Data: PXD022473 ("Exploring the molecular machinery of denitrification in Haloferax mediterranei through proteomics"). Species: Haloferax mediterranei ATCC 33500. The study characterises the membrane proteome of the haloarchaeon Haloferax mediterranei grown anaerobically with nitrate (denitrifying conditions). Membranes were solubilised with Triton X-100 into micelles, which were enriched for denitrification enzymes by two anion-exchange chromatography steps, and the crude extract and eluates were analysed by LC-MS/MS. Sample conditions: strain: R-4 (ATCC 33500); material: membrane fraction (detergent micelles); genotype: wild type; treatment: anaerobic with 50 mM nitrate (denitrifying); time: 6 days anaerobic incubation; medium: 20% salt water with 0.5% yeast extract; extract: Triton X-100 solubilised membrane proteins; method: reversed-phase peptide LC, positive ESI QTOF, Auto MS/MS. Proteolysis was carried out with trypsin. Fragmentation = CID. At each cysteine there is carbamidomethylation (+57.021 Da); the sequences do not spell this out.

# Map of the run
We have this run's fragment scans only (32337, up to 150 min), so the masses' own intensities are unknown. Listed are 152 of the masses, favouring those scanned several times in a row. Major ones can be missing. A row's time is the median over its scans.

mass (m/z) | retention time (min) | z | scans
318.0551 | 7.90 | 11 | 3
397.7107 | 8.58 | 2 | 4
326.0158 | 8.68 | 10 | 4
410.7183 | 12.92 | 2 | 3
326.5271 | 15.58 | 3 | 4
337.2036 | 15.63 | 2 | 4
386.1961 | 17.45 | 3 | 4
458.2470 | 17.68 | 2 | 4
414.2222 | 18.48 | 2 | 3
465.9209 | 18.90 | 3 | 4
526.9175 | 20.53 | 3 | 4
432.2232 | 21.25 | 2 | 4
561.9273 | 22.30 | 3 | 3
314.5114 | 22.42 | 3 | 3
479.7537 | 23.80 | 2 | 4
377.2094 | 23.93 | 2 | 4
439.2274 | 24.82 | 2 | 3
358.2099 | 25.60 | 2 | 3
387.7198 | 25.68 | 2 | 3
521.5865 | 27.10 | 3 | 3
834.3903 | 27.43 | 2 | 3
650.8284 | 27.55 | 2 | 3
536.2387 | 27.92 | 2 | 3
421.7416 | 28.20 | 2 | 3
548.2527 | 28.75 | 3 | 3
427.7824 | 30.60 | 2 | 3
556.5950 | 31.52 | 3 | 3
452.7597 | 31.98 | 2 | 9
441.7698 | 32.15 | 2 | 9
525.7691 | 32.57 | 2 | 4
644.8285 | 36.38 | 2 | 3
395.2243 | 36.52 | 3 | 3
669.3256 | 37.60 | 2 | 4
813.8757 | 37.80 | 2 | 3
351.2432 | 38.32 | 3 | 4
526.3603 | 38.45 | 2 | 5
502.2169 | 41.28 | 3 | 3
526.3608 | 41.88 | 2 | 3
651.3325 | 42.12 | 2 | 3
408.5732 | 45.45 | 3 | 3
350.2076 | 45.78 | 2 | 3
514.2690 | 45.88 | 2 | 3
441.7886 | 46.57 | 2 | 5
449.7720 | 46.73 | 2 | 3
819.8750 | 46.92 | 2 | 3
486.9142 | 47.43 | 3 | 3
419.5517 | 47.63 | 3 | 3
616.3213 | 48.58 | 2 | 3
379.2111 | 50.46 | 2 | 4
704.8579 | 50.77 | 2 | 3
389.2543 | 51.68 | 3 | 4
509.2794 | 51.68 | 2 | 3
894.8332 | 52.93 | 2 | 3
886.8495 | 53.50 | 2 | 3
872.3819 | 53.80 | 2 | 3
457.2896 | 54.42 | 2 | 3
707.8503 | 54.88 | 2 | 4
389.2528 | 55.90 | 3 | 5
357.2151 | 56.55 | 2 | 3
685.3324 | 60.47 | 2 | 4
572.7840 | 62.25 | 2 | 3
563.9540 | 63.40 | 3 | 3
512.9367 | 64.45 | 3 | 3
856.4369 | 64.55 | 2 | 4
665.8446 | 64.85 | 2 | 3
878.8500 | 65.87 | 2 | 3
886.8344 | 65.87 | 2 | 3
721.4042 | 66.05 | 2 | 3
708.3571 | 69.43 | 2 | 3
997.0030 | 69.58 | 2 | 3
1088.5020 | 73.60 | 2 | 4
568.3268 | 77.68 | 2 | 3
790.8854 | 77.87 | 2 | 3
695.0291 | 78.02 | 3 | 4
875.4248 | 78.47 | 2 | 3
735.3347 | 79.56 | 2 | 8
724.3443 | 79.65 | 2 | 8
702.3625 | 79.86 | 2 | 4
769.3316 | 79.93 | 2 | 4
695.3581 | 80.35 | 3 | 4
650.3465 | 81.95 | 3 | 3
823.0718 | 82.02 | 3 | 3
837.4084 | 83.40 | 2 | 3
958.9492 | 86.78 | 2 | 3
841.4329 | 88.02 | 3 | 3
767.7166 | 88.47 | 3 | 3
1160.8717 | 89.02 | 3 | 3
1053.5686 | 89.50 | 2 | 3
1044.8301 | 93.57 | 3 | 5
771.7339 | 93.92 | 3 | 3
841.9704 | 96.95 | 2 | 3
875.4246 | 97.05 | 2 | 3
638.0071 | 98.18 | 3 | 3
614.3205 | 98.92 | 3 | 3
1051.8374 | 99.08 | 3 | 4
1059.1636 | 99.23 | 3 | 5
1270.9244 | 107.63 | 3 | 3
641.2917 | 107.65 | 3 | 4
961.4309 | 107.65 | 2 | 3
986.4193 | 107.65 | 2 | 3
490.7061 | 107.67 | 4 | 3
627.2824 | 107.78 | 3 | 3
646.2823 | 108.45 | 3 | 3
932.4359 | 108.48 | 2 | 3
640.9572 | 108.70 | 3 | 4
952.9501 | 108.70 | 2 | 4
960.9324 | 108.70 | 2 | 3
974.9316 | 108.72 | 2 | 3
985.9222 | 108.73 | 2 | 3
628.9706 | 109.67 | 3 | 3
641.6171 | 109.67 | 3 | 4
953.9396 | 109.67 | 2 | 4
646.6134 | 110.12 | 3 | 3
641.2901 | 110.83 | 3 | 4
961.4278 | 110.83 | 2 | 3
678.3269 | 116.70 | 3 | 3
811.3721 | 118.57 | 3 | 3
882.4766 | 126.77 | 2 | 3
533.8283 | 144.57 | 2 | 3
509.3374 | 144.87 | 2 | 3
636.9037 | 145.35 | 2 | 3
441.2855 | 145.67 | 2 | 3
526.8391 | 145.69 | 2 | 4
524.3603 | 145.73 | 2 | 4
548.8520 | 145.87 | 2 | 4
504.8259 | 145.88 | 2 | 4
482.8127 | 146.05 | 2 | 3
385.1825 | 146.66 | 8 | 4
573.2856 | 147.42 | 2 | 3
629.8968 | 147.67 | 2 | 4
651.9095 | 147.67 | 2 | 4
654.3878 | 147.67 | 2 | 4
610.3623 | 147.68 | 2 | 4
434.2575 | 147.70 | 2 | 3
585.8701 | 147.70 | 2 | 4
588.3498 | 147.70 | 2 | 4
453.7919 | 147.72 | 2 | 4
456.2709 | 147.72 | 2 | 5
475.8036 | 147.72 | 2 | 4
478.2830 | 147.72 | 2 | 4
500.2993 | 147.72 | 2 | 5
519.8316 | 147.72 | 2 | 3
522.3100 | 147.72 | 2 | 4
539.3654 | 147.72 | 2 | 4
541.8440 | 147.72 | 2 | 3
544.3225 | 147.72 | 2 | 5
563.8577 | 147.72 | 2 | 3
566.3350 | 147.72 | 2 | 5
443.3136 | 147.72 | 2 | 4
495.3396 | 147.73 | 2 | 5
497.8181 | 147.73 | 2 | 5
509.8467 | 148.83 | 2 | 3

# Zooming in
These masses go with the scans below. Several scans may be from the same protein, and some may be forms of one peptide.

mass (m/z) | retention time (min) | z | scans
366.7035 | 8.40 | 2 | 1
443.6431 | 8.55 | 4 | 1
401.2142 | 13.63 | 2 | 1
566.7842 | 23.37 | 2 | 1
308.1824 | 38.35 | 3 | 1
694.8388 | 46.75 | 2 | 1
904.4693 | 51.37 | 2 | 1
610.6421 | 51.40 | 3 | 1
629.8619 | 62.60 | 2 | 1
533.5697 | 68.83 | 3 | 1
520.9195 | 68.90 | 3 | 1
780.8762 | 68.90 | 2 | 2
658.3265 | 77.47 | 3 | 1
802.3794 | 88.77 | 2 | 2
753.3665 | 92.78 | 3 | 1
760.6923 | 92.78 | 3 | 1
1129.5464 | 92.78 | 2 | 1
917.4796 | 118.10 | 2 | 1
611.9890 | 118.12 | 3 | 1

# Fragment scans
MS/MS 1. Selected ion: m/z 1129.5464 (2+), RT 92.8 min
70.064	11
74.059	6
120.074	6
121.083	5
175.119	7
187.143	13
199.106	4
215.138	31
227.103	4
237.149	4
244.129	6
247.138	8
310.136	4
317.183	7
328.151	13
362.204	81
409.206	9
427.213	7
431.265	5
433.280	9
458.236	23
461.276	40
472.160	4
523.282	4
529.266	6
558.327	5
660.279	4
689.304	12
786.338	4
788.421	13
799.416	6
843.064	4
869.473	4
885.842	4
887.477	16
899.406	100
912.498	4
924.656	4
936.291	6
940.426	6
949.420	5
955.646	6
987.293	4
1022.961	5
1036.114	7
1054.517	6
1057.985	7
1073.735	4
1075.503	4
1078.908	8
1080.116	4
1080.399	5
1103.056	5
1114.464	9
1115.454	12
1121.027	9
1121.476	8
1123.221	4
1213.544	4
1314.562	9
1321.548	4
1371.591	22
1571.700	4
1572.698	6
Ranking: {"TLFVPETVGTVDYFCAPGER": "99%"}
Source protein: MBL fold metallo-hydrolase (C439_02602, M0J968)
Fragment annotation: y16 2+ (899.41), b3 (362.20), b4 (461.28), b2 (215.14), y4 (458.24), y12 (1371.59), b8 (887.48), internal PET (328.15), b7 (788.42), a2 (187.14), y6 (689.30), immonium P (70.06), precursor-NH3 2+ (1121.03), y11 (1314.56), a4 (433.28), y9 (1114.46), y1 (175.12), y5 (529.27), y14 isotope (1572.70), a1 (74.06), y17-NH3 2+ (940.43), b5 (558.33), internal PE (227.10), internal PE-CO (199.11), y10 (1213.54), b8-H2O (869.47), y14 (1571.70)

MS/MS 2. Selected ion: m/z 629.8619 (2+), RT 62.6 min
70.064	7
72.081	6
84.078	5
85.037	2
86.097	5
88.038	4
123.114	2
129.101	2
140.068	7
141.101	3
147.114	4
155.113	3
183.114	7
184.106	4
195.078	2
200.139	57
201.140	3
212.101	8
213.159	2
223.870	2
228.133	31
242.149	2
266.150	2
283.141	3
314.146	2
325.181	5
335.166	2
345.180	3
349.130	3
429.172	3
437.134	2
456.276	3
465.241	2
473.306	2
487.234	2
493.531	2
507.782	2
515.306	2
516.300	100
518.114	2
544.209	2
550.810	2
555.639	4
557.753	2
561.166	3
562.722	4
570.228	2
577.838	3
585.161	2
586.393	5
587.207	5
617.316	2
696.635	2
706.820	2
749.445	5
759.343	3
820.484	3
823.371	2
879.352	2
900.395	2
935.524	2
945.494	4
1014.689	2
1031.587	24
Ranking: {"NLPNAYIQVVK": "99%"}
Source protein: MBL fold metallo-hydrolase (C439_02602, M0J968)
Fragment annotation: y9 2+ (516.30), a2 (200.14), b2 (228.13), y9 (1031.59), internal PN (212.10), immonium P (70.06), immonium V (72.08), immonium L/I (86.10), b3 (325.18), y6 (749.45), y5 (586.39), internal PN-CO (184.11), y1 (147.11), internal PNA (283.14), y7 (820.48), y4-NH3 (456.28), y1-H2O (129.10), y9-NH3 2+ (507.78), internal IQ (242.15), y4 (473.31)

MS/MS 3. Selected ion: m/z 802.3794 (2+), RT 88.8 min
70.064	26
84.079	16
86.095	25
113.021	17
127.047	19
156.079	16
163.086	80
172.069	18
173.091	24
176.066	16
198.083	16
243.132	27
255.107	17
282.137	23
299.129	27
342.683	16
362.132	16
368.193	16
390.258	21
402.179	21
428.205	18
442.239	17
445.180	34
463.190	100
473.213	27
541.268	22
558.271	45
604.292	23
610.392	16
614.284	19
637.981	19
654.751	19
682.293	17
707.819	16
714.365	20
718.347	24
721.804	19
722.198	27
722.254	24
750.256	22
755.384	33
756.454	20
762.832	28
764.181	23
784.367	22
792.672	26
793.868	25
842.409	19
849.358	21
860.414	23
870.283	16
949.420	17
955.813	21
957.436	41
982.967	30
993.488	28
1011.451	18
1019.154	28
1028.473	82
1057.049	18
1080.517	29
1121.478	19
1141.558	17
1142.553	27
Ranking: {"[Carbamyl]-FGNTLADSGFQTFR": "40%", "another sequence or form": "60%"}
Source protein: MBL fold metallo-hydrolase (C439_02602, M0J968), if the peptide is right
Fragment annotation: b4 (463.19), y9 (1028.47), a1 (163.09), y8 (957.44), b4-H2O (445.18), y6 (755.38), immonium L/I (86.10), y7 (842.41), y9-NH3 (1011.45), y10 (1141.56)

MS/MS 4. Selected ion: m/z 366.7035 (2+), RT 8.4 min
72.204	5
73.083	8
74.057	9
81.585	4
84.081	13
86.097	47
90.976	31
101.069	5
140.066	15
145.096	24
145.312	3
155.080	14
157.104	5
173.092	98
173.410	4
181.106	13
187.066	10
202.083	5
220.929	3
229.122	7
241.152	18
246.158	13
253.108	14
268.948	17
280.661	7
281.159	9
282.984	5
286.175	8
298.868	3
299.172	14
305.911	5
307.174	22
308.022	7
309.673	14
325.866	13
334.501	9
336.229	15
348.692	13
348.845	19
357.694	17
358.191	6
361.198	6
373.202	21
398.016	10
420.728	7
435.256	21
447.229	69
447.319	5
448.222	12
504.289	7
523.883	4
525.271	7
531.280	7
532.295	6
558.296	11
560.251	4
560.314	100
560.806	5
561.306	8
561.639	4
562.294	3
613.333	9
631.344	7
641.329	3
Ranking: {"TALSNAR": "99%"}
Source protein: MBL fold metallo-hydrolase (C439_02602, M0J968)
Fragment annotation: y5 (560.31), b2 (173.09), y4 (447.23), immonium L/I (86.10), a2 (145.10), y6-H2O 2+ (307.17), b4 (373.20), precursor-H2O 2+ (357.69), b2-H2O (155.08), y2 (246.16), b6 (558.30), y6-H2O (613.33), b3 (286.18), y5 2+ (280.66), y6 (631.34), precursor-NH3 2+ (358.19), internal SN (202.08)

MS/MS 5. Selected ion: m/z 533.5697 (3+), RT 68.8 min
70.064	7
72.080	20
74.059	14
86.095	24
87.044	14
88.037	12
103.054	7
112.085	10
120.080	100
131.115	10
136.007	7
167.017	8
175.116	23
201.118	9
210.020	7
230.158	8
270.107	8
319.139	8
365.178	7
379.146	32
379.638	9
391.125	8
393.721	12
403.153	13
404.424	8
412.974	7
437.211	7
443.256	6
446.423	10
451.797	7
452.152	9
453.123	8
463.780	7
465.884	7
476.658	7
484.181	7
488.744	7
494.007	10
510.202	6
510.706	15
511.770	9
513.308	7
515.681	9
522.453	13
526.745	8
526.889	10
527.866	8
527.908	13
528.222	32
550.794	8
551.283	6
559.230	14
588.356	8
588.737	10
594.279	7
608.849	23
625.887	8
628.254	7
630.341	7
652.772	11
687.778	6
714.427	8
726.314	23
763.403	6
Ranking: unidentified

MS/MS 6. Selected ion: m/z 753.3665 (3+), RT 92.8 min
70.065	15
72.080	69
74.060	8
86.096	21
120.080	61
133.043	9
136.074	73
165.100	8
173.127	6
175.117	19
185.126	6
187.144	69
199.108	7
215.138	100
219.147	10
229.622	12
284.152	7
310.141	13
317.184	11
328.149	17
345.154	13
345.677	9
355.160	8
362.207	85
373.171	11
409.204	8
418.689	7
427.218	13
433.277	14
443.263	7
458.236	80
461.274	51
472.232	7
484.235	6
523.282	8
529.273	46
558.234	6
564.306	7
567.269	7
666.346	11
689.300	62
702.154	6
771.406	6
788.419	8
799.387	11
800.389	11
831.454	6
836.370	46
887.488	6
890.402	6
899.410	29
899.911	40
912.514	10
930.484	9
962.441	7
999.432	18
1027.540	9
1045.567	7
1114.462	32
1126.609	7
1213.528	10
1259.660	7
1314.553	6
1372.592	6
Same neutral mass as scan 1, in a different charge state and at about the same time. Recurring here: scan 1's b8, y1, y4, y5, y6, y9, y10 and y16 2+.
Ranking: {"TLFVPETVGTVDYFCAPGER": "99%"}
Source protein: MBL fold metallo-hydrolase (C439_02602, M0J968)
Fragment annotation: b2 (215.14), b3 (362.21), y4 (458.24), immonium Y (136.07), immonium V (72.08), a2 (187.14), y6 (689.30), immonium F (120.08), b4 (461.27), y7 (836.37), y5 (529.27), y16 2+ isotope (899.91), y9 (1114.46), y16 2+ (899.41), immonium L/I (86.10), y1 (175.12), y8 (999.43), internal PET (328.15), immonium P (70.07), a4 (433.28), y6 2+ (345.15), internal PET-H2O (310.14), internal VPET (427.22), y4 2+ (229.62), internal GTVD (373.17), y10 (1213.53), immonium C(cam) (133.04), b10-H2O (1027.54), b7 (788.42), a1 (74.06), internal APGE (355.16), b4-H2O (443.26), b11-H2O (1126.61), y7 2+ (418.69), b12 (1259.66), y16-H2O 2+ (890.40), b8 (887.49)

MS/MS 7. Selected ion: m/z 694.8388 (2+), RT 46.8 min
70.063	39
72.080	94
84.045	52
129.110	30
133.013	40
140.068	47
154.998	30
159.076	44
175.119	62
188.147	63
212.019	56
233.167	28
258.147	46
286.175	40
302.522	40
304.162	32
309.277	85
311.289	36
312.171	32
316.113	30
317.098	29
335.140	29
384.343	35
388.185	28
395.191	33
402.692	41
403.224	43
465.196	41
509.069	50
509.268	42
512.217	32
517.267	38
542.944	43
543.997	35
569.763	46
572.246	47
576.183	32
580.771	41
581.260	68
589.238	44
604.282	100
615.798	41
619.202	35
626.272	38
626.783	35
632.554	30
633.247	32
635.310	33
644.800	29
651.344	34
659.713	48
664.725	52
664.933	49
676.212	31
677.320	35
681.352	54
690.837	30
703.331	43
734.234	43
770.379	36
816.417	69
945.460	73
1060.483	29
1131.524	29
Ranking: {"TGVADELDANVER": "99%"}
Source protein: MBL fold metallo-hydrolase (C439_02602, M0J968)
Fragment annotation: immonium V (72.08), y8 (945.46), y7 (816.42), y1 (175.12), immonium E-H2O (84.05), b3 (258.15), b2 (159.08), y6 (703.33), y3 (403.22), y11 2+ (615.80), y4 (517.27), y12-H2O 2+ (635.31), y2 (304.16), internal ADE (316.11), y9 (1060.48), y10 (1131.52)

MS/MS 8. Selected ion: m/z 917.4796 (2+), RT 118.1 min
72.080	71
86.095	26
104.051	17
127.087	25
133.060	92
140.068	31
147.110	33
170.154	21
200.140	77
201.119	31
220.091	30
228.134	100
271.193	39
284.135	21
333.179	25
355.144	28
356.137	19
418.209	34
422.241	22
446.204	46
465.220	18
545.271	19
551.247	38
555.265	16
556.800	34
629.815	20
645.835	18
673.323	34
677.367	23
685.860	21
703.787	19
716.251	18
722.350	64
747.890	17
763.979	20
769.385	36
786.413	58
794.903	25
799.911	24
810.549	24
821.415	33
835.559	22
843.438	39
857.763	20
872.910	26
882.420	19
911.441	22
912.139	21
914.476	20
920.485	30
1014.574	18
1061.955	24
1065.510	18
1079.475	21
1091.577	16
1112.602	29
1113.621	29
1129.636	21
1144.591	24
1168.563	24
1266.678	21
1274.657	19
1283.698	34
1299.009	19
Ranking: {"NLPNAYIQVVK[Carbamyl]SMLSN": "90%"}
Source protein: MBL fold metallo-hydrolase (C439_02602, M0J968)
Fragment annotation: b2 (228.13), y1 (133.06), a2 (200.14), immonium V (72.08), y6 (722.35), b7 (786.41), y4-H2O (446.20), y5 (551.25), b7-NH3 (769.39), b6 (673.32), b11 (1283.70), y7 (821.42), y8 (920.49), y2 (220.09), b10 (1112.60), immonium L/I (86.10), y14-H2O 2+ (794.90), y3 (333.18), y10-NH3 (1144.59), b12-NH3 2+ (677.37), b11-NH3 (1266.68), b8 (914.48), immonium M (104.05)

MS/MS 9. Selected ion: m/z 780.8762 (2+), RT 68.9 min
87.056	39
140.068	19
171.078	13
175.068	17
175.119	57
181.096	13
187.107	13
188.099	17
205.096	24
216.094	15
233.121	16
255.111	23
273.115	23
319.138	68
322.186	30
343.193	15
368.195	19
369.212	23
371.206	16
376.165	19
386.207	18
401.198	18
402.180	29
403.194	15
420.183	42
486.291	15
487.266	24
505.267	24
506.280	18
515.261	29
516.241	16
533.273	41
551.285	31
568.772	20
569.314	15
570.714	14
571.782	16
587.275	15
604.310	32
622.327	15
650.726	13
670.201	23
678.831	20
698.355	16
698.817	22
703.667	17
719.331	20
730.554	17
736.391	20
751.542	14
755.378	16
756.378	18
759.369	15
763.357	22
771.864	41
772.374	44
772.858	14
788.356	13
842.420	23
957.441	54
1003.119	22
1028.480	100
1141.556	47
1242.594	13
Ranking: {"FGNTLADSGFQTFR": "99%"}
Source protein: MBL fold metallo-hydrolase (C439_02602, M0J968)
Fragment annotation: y9 (1028.48), b3 (319.14), y1 (175.12), y8 (957.44), y10 (1141.56), precursor-NH3 2+ (772.37), b4 (420.18), b5 (533.27), precursor-H2O 2+ (771.86), immonium N (87.06), b6 (604.31), y4 (551.29), y2 (322.19), b5-H2O (515.26), b4-H2O (402.18), b2 (205.10), y7 (842.42), y13-NH3 2+ (698.82), y12 2+ (678.83), b7 (719.33), internal TLAD (401.20), y5 (698.36), b5-NH3 (516.24), y6 (755.38), b6-NH3 (587.28), y11 (1242.59), b8-H2O (788.36)

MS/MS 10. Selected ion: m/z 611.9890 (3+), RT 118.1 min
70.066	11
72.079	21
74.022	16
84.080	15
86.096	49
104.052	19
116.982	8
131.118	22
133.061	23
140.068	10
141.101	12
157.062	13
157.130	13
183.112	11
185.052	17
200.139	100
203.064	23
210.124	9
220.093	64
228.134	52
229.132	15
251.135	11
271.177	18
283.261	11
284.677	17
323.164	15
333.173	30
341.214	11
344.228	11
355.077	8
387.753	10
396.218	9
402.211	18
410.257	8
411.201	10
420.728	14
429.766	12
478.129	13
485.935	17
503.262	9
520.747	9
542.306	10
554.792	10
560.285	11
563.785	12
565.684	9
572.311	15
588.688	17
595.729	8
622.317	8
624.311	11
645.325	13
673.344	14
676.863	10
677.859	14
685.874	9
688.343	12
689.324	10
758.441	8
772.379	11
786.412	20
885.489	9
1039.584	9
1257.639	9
Ranking: {"NLPNAYIQVVK[Carbamyl]SMLSN": "35%", "another sequence or form": "65%"}
Source protein: MBL fold metallo-hydrolase (C439_02602, M0J968), if the peptide is right
Fragment annotation: a2 (200.14), y2 (220.09), b2 (228.13), immonium L/I (86.10), y3 (333.17), y2-NH3 (203.06), y1 (133.06), immonium V (72.08), b7 (786.41), immonium M (104.05), internal VK[Carbamyl] (271.18), y7-H2O 2+ (402.21), y10-H2O 2+ (572.31), immonium P (70.07), b12-H2O 2+ (676.86), internal K[Carbamyl]SML (503.26), b12 2+ (685.87), b2-H2O (210.12)

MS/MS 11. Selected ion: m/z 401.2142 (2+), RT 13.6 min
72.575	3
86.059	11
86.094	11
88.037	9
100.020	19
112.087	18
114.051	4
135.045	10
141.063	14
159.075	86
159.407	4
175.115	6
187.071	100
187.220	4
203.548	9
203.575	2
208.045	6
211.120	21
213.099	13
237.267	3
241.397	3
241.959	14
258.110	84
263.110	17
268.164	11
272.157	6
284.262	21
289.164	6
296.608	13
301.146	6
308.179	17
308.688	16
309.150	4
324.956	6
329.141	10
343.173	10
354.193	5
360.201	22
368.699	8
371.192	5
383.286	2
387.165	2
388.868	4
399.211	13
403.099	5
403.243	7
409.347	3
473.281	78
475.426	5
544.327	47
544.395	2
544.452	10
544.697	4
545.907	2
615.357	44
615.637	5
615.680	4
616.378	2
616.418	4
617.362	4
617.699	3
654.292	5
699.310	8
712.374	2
Ranking: {"DAAAIANR": "99%"}
Source protein: MBL fold metallo-hydrolase (C439_02602, M0J968)
Fragment annotation: b2 (187.07), a2 (159.08), b3 (258.11), y4 (473.28), y5 (544.33), y6 (615.36), y3 (360.20), immonium R-NH3 (112.09), y6 2+ (308.18), immonium L/I (86.09), y3-NH3 (343.17), b4 (329.14), y2 (289.16)

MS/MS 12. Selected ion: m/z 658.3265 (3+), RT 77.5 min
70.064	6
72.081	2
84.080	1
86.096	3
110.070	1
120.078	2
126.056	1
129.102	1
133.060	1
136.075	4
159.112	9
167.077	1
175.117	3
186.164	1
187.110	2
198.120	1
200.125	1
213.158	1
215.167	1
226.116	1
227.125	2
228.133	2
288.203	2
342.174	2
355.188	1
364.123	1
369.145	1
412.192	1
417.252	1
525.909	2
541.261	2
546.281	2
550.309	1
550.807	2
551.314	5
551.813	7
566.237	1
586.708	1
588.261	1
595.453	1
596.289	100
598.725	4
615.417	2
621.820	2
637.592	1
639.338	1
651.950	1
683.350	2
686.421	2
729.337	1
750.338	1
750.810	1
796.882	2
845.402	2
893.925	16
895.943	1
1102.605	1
Ranking: {"SVPPWQEVGFYHEELR": "99%"}
Source protein: MBL fold metallo-hydrolase (C439_02602, M0J968)
Fragment annotation: y14 3+ (596.29), y14 2+ (893.93), a2 (159.11), immonium P (70.06), immonium Y (136.08), immonium L/I (86.10), y1 (175.12), y13 2+ (845.40), y12 2+ (796.88), y2 (288.20), y5 (683.35), y5 2+ (342.17), y4 (546.28), immonium V (72.08), b2 (187.11), immonium F (120.08), y3 (417.25), immonium H (110.07), y3-H2O 2+ (200.13)

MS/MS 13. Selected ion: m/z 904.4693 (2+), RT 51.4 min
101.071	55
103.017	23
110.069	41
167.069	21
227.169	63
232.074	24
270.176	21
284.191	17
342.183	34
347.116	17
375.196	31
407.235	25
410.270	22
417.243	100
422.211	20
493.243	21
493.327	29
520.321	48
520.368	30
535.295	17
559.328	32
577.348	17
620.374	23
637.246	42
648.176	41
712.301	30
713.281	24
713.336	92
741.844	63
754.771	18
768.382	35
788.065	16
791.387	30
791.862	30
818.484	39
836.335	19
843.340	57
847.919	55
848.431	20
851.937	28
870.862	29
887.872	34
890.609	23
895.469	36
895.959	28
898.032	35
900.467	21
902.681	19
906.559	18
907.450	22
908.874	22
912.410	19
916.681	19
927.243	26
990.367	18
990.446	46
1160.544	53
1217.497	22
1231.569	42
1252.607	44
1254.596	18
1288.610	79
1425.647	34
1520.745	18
Ranking: {"LLVGHGAGISENAGDELR": "99%"}
Source protein: MBL fold metallo-hydrolase (C439_02602, M0J968)
Fragment annotation: y3 (417.24), y14 2+ (713.34), y13 (1288.61), y15 2+ (741.84), y17 2+ (847.92), y11 (1160.54), b5 (520.32), y9 (990.45), y12 (1231.57), immonium H (110.07), b9 (818.48), precursor-H2O 2+ (895.47), y14 (1425.65), b6-H2O (559.33), y16 2+ (791.39), precursor-NH3 2+ (895.96), internal LVGH (407.24), b16 (1520.75), b6 (577.35)

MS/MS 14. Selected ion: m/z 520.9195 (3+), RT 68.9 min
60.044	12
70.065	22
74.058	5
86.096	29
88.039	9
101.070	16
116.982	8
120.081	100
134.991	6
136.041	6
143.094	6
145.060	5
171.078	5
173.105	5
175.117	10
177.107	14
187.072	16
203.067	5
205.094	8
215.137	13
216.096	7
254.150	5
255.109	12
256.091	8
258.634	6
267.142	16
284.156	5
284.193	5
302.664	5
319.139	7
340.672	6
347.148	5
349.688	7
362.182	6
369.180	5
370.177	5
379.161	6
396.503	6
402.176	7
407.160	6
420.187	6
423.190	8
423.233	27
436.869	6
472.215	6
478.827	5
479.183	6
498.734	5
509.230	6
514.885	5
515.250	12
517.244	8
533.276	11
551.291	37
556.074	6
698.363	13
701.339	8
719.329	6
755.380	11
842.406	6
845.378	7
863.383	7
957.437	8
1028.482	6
The same neutral mass as scan 9, in a different charge state and at about the same time. Recurring here: that scan's b7, y1, y4, y5, y6, y7, y8 and y9.
Ranking: {"FGNTLADSGFQTFR": "99%"}
Source protein: MBL fold metallo-hydrolase (C439_02602, M0J968)
Fragment annotation: immonium F (120.08), y4 (551.29), immonium L/I (86.10), y3 (423.23), internal AD (187.07), immonium Q (101.07), y4-H2O 2+ (267.14), internal TL (215.14), y5 (698.36), immonium S (60.04), precursor-NH3 3+ (515.25), y6 (755.38), b5 (533.28), y1 (175.12), immonium D (88.04), b2 (205.09), y8 (957.44), b7-H2O (701.34), b4-H2O (402.18), b9-H2O (845.38), b3 (319.14), y5 2+ (349.69), internal NT (216.10), b9 (863.38), y9 (1028.48), y7 (842.41), b4 (420.19), b7 (719.33), internal SG (145.06), internal DS (203.07), immonium T (74.06)

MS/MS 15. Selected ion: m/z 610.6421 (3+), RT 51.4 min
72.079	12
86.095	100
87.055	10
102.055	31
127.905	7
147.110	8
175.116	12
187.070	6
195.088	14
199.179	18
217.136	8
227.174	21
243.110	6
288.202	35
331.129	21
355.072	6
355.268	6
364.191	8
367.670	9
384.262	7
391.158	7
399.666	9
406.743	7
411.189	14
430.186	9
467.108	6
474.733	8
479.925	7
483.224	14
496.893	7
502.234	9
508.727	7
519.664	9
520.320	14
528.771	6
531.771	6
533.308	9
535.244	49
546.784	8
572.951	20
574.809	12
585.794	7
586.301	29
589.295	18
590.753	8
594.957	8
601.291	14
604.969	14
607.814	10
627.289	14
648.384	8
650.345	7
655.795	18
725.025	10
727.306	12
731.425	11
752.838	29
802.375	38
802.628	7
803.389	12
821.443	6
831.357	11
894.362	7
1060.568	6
Compared with scan 13, the neutral mass is about 21.98 Da heavier. Shared peaks include that scan's b5. Moved by the same mass, divided by the ion's charge: that scan's y15 2+ to 752.84, y16 2+ to 802.38.
Ranking: {"LLVGHGAGISENAGDELR with a sodium ion in place of a proton (+21.982 Da); the site is not settled": "90%"}
Source protein: MBL fold metallo-hydrolase (C439_02602, M0J968)
Fragment annotation: immonium L/I (86.10), y16 2+ (802.38), y2 (288.20), immonium E (102.06), y15 2+ (752.84), b2 (227.17), a2 (199.18), y5 (589.30), y13 2+ (655.80), b5 (520.32), precursor-NH3 3+ (604.97), internal GH (195.09), y12 2+ (627.29), y1 (175.12), immonium V (72.08), immonium N (87.06), b7 (648.38), b12 2+ (585.79), b11 2+ (528.77)

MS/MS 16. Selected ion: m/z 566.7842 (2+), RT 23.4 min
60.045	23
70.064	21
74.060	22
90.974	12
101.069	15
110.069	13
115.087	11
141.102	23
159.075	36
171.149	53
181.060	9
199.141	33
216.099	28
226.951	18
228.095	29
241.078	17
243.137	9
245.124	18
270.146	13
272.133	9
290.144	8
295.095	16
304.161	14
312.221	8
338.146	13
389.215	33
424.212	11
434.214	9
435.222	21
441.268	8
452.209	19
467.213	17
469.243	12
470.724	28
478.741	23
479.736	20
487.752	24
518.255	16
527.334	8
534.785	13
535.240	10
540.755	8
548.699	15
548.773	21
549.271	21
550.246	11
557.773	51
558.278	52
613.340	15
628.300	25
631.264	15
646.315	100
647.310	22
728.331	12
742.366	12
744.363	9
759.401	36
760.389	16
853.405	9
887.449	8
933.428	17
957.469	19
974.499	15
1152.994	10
Ranking: {"GTSQLQEVDR": "99%"}
Source protein: MBL fold metallo-hydrolase (C439_02602, M0J968)
Fragment annotation: y5 (646.32), precursor-NH3 2+ (558.28), precursor-H2O 2+ (557.77), y6 (759.40), b2 (159.08), y3 (389.22), b3-H2O (228.10), internal SQ (216.10), y5-H2O (628.30), y8 2+ (487.75), y8-H2O 2+ (478.74), immonium S (60.05), immonium T (74.06), y7-H2O 2+ (435.22), y8-NH3 (957.47), y4 (518.26), y8 (974.50), b5-H2O (469.24), y6-NH3 (742.37), b7 (744.36), y2-H2O (272.13), y7 (887.45), y2 (290.14)

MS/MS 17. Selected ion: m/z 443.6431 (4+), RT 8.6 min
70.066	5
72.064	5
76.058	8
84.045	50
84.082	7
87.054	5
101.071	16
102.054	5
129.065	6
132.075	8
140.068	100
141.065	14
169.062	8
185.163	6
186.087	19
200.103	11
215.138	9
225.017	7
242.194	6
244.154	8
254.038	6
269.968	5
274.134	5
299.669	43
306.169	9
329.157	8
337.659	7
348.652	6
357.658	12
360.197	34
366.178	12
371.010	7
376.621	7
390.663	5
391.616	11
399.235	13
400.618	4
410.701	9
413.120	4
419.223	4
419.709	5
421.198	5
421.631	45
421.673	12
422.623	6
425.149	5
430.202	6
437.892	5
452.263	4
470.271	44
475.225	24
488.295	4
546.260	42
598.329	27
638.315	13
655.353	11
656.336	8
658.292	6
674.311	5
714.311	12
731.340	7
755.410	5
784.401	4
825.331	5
Ranking: no confident match
A peptide near this m/z would explain some peaks: RIEAQGQADANR/3 at m/z 443.56, with y3 (360.20), b3 (399.24), b4 (470.27), y4 (475.23), y5 (546.26), b5 (598.33), b6 (655.35), y7 (731.34)

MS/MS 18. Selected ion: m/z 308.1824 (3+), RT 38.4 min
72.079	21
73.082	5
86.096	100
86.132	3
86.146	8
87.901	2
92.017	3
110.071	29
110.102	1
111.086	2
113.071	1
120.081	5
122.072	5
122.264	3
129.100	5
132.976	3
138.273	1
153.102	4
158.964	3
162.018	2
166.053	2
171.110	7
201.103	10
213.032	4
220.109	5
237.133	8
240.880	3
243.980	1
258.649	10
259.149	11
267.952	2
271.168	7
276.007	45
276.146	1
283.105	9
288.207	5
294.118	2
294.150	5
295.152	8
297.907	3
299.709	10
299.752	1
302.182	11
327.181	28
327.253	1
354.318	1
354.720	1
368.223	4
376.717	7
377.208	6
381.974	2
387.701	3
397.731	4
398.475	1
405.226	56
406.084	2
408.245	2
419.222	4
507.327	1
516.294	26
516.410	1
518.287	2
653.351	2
Ranking: {"LGVHPMLR": "95%"}
Source protein: MBL fold metallo-hydrolase (C439_02602, M0J968)
Fragment annotation: immonium L/I (86.10), y7 2+ (405.23), immonium H (110.07), y5 2+ (327.18), y4 (516.29), immonium V (72.08), precursor-H2O 3+ (302.18), y4 2+ (258.65), internal VH (237.13), y6 2+ (376.72), b2 (171.11), y2 (288.21), b2-H2O (153.10), y5 (653.35)

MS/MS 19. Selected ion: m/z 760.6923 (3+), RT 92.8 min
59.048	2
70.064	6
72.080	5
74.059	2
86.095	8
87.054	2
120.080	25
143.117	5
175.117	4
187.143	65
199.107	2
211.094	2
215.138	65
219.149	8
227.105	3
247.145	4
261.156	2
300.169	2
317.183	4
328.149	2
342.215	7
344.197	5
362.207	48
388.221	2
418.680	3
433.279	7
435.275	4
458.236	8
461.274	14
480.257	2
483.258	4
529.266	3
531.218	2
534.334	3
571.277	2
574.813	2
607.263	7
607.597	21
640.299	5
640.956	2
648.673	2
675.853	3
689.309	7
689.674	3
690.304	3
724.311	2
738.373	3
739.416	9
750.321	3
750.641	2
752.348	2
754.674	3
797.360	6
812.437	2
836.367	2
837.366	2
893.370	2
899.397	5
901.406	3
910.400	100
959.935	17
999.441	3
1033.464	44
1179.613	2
Relative to scan 1, the neutral mass is about 21.98 Da heavier. Shared peaks include scan 1's b2, b3, b4, y1, y4, y5 and y6. Moved by the same mass, divided by the ion's charge: scan 1's y16 2+ to 910.40.
Ranking: {"TLFVPETVGTVDYFCAPGER plus a sodium ion in place of a proton (+21.982 Da), site not determined": "90%"}
Source protein: MBL fold metallo-hydrolase (C439_02602, M0J968)
Fragment annotation: y16 2+ (910.40), a2 (187.14), b2 (215.14), b3 (362.21), y18 2+ (1033.46), immonium F (120.08), y17 2+ (959.94), b4 (461.27), internal FV-CO (219.15), y4 (458.24), immonium L/I (86.10), a4 (433.28), y6 (689.31), y14 2+ (797.36), immonium P (70.06), immonium V (72.08), b3-H2O (344.20), internal FV (247.15), y1 (175.12), y8 (999.44), y5 (529.27), y16-H2O 2+ (901.41), y7 isotope (837.37), y7 (836.37), a1 (74.06), internal PET (328.15)

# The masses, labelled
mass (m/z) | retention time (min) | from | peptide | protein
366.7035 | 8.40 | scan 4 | TALSNAR | MBL fold metallo-hydrolase (M0J968)
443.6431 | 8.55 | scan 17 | unknown | -
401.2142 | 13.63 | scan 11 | DAAAIANR | MBL fold metallo-hydrolase (M0J968)
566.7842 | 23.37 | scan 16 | GTSQLQEVDR | MBL fold metallo-hydrolase (M0J968)
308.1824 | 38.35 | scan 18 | LGVHPMLR | MBL fold metallo-hydrolase (M0J968)
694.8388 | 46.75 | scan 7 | TGVADELDANVER | MBL fold metallo-hydrolase (M0J968)
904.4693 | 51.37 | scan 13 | LLVGHGAGISENAGDELR | MBL fold metallo-hydrolase (M0J968)
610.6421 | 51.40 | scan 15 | LLVGHGAGISENAGDELR and a sodium ion in place of a proton (+21.982 Da), position not fixed by the fragments | MBL fold metallo-hydrolase (M0J968)
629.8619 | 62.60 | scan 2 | NLPNAYIQVVK | MBL fold metallo-hydrolase (M0J968)
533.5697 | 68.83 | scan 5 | unknown | -
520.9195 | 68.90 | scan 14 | FGNTLADSGFQTFR | MBL fold metallo-hydrolase (M0J968)
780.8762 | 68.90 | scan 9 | FGNTLADSGFQTFR | MBL fold metallo-hydrolase (M0J968)
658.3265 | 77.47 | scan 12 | SVPPWQEVGFYHEELR | MBL fold metallo-hydrolase (M0J968)
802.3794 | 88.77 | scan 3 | [Carbamyl]-FGNTLADSGFQTFR (only a guess) | MBL fold metallo-hydrolase (M0J968), if the peptide is right
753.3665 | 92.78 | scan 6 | TLFVPETVGTVDYFCAPGER | MBL fold metallo-hydrolase (M0J968)
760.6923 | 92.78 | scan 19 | TLFVPETVGTVDYFCAPGER, carrying a sodium ion in place of a proton (+21.982 Da) at an undetermined site | MBL fold metallo-hydrolase (M0J968)
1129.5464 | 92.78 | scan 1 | TLFVPETVGTVDYFCAPGER | MBL fold metallo-hydrolase (M0J968)
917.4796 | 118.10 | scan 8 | NLPNAYIQVVK[Carbamyl]SMLSN | MBL fold metallo-hydrolase (M0J968)
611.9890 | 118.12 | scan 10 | NLPNAYIQVVK[Carbamyl]SMLSN (only a guess) | MBL fold metallo-hydrolase (M0J968), if the peptide is right

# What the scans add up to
- Scans 1, 2, 4, 6, 7, 8, 9, 11, 12, 13, 14, 15, 16, 18 and 19: 11 peptides of MBL fold metallo-hydrolase (C439_02602, M0J968). These scans cover residues 16-25, 87-94, 106-132, 137-180, 196-220 and 222-237 of its 237 residues. Scans 3 and 10 may belong here too.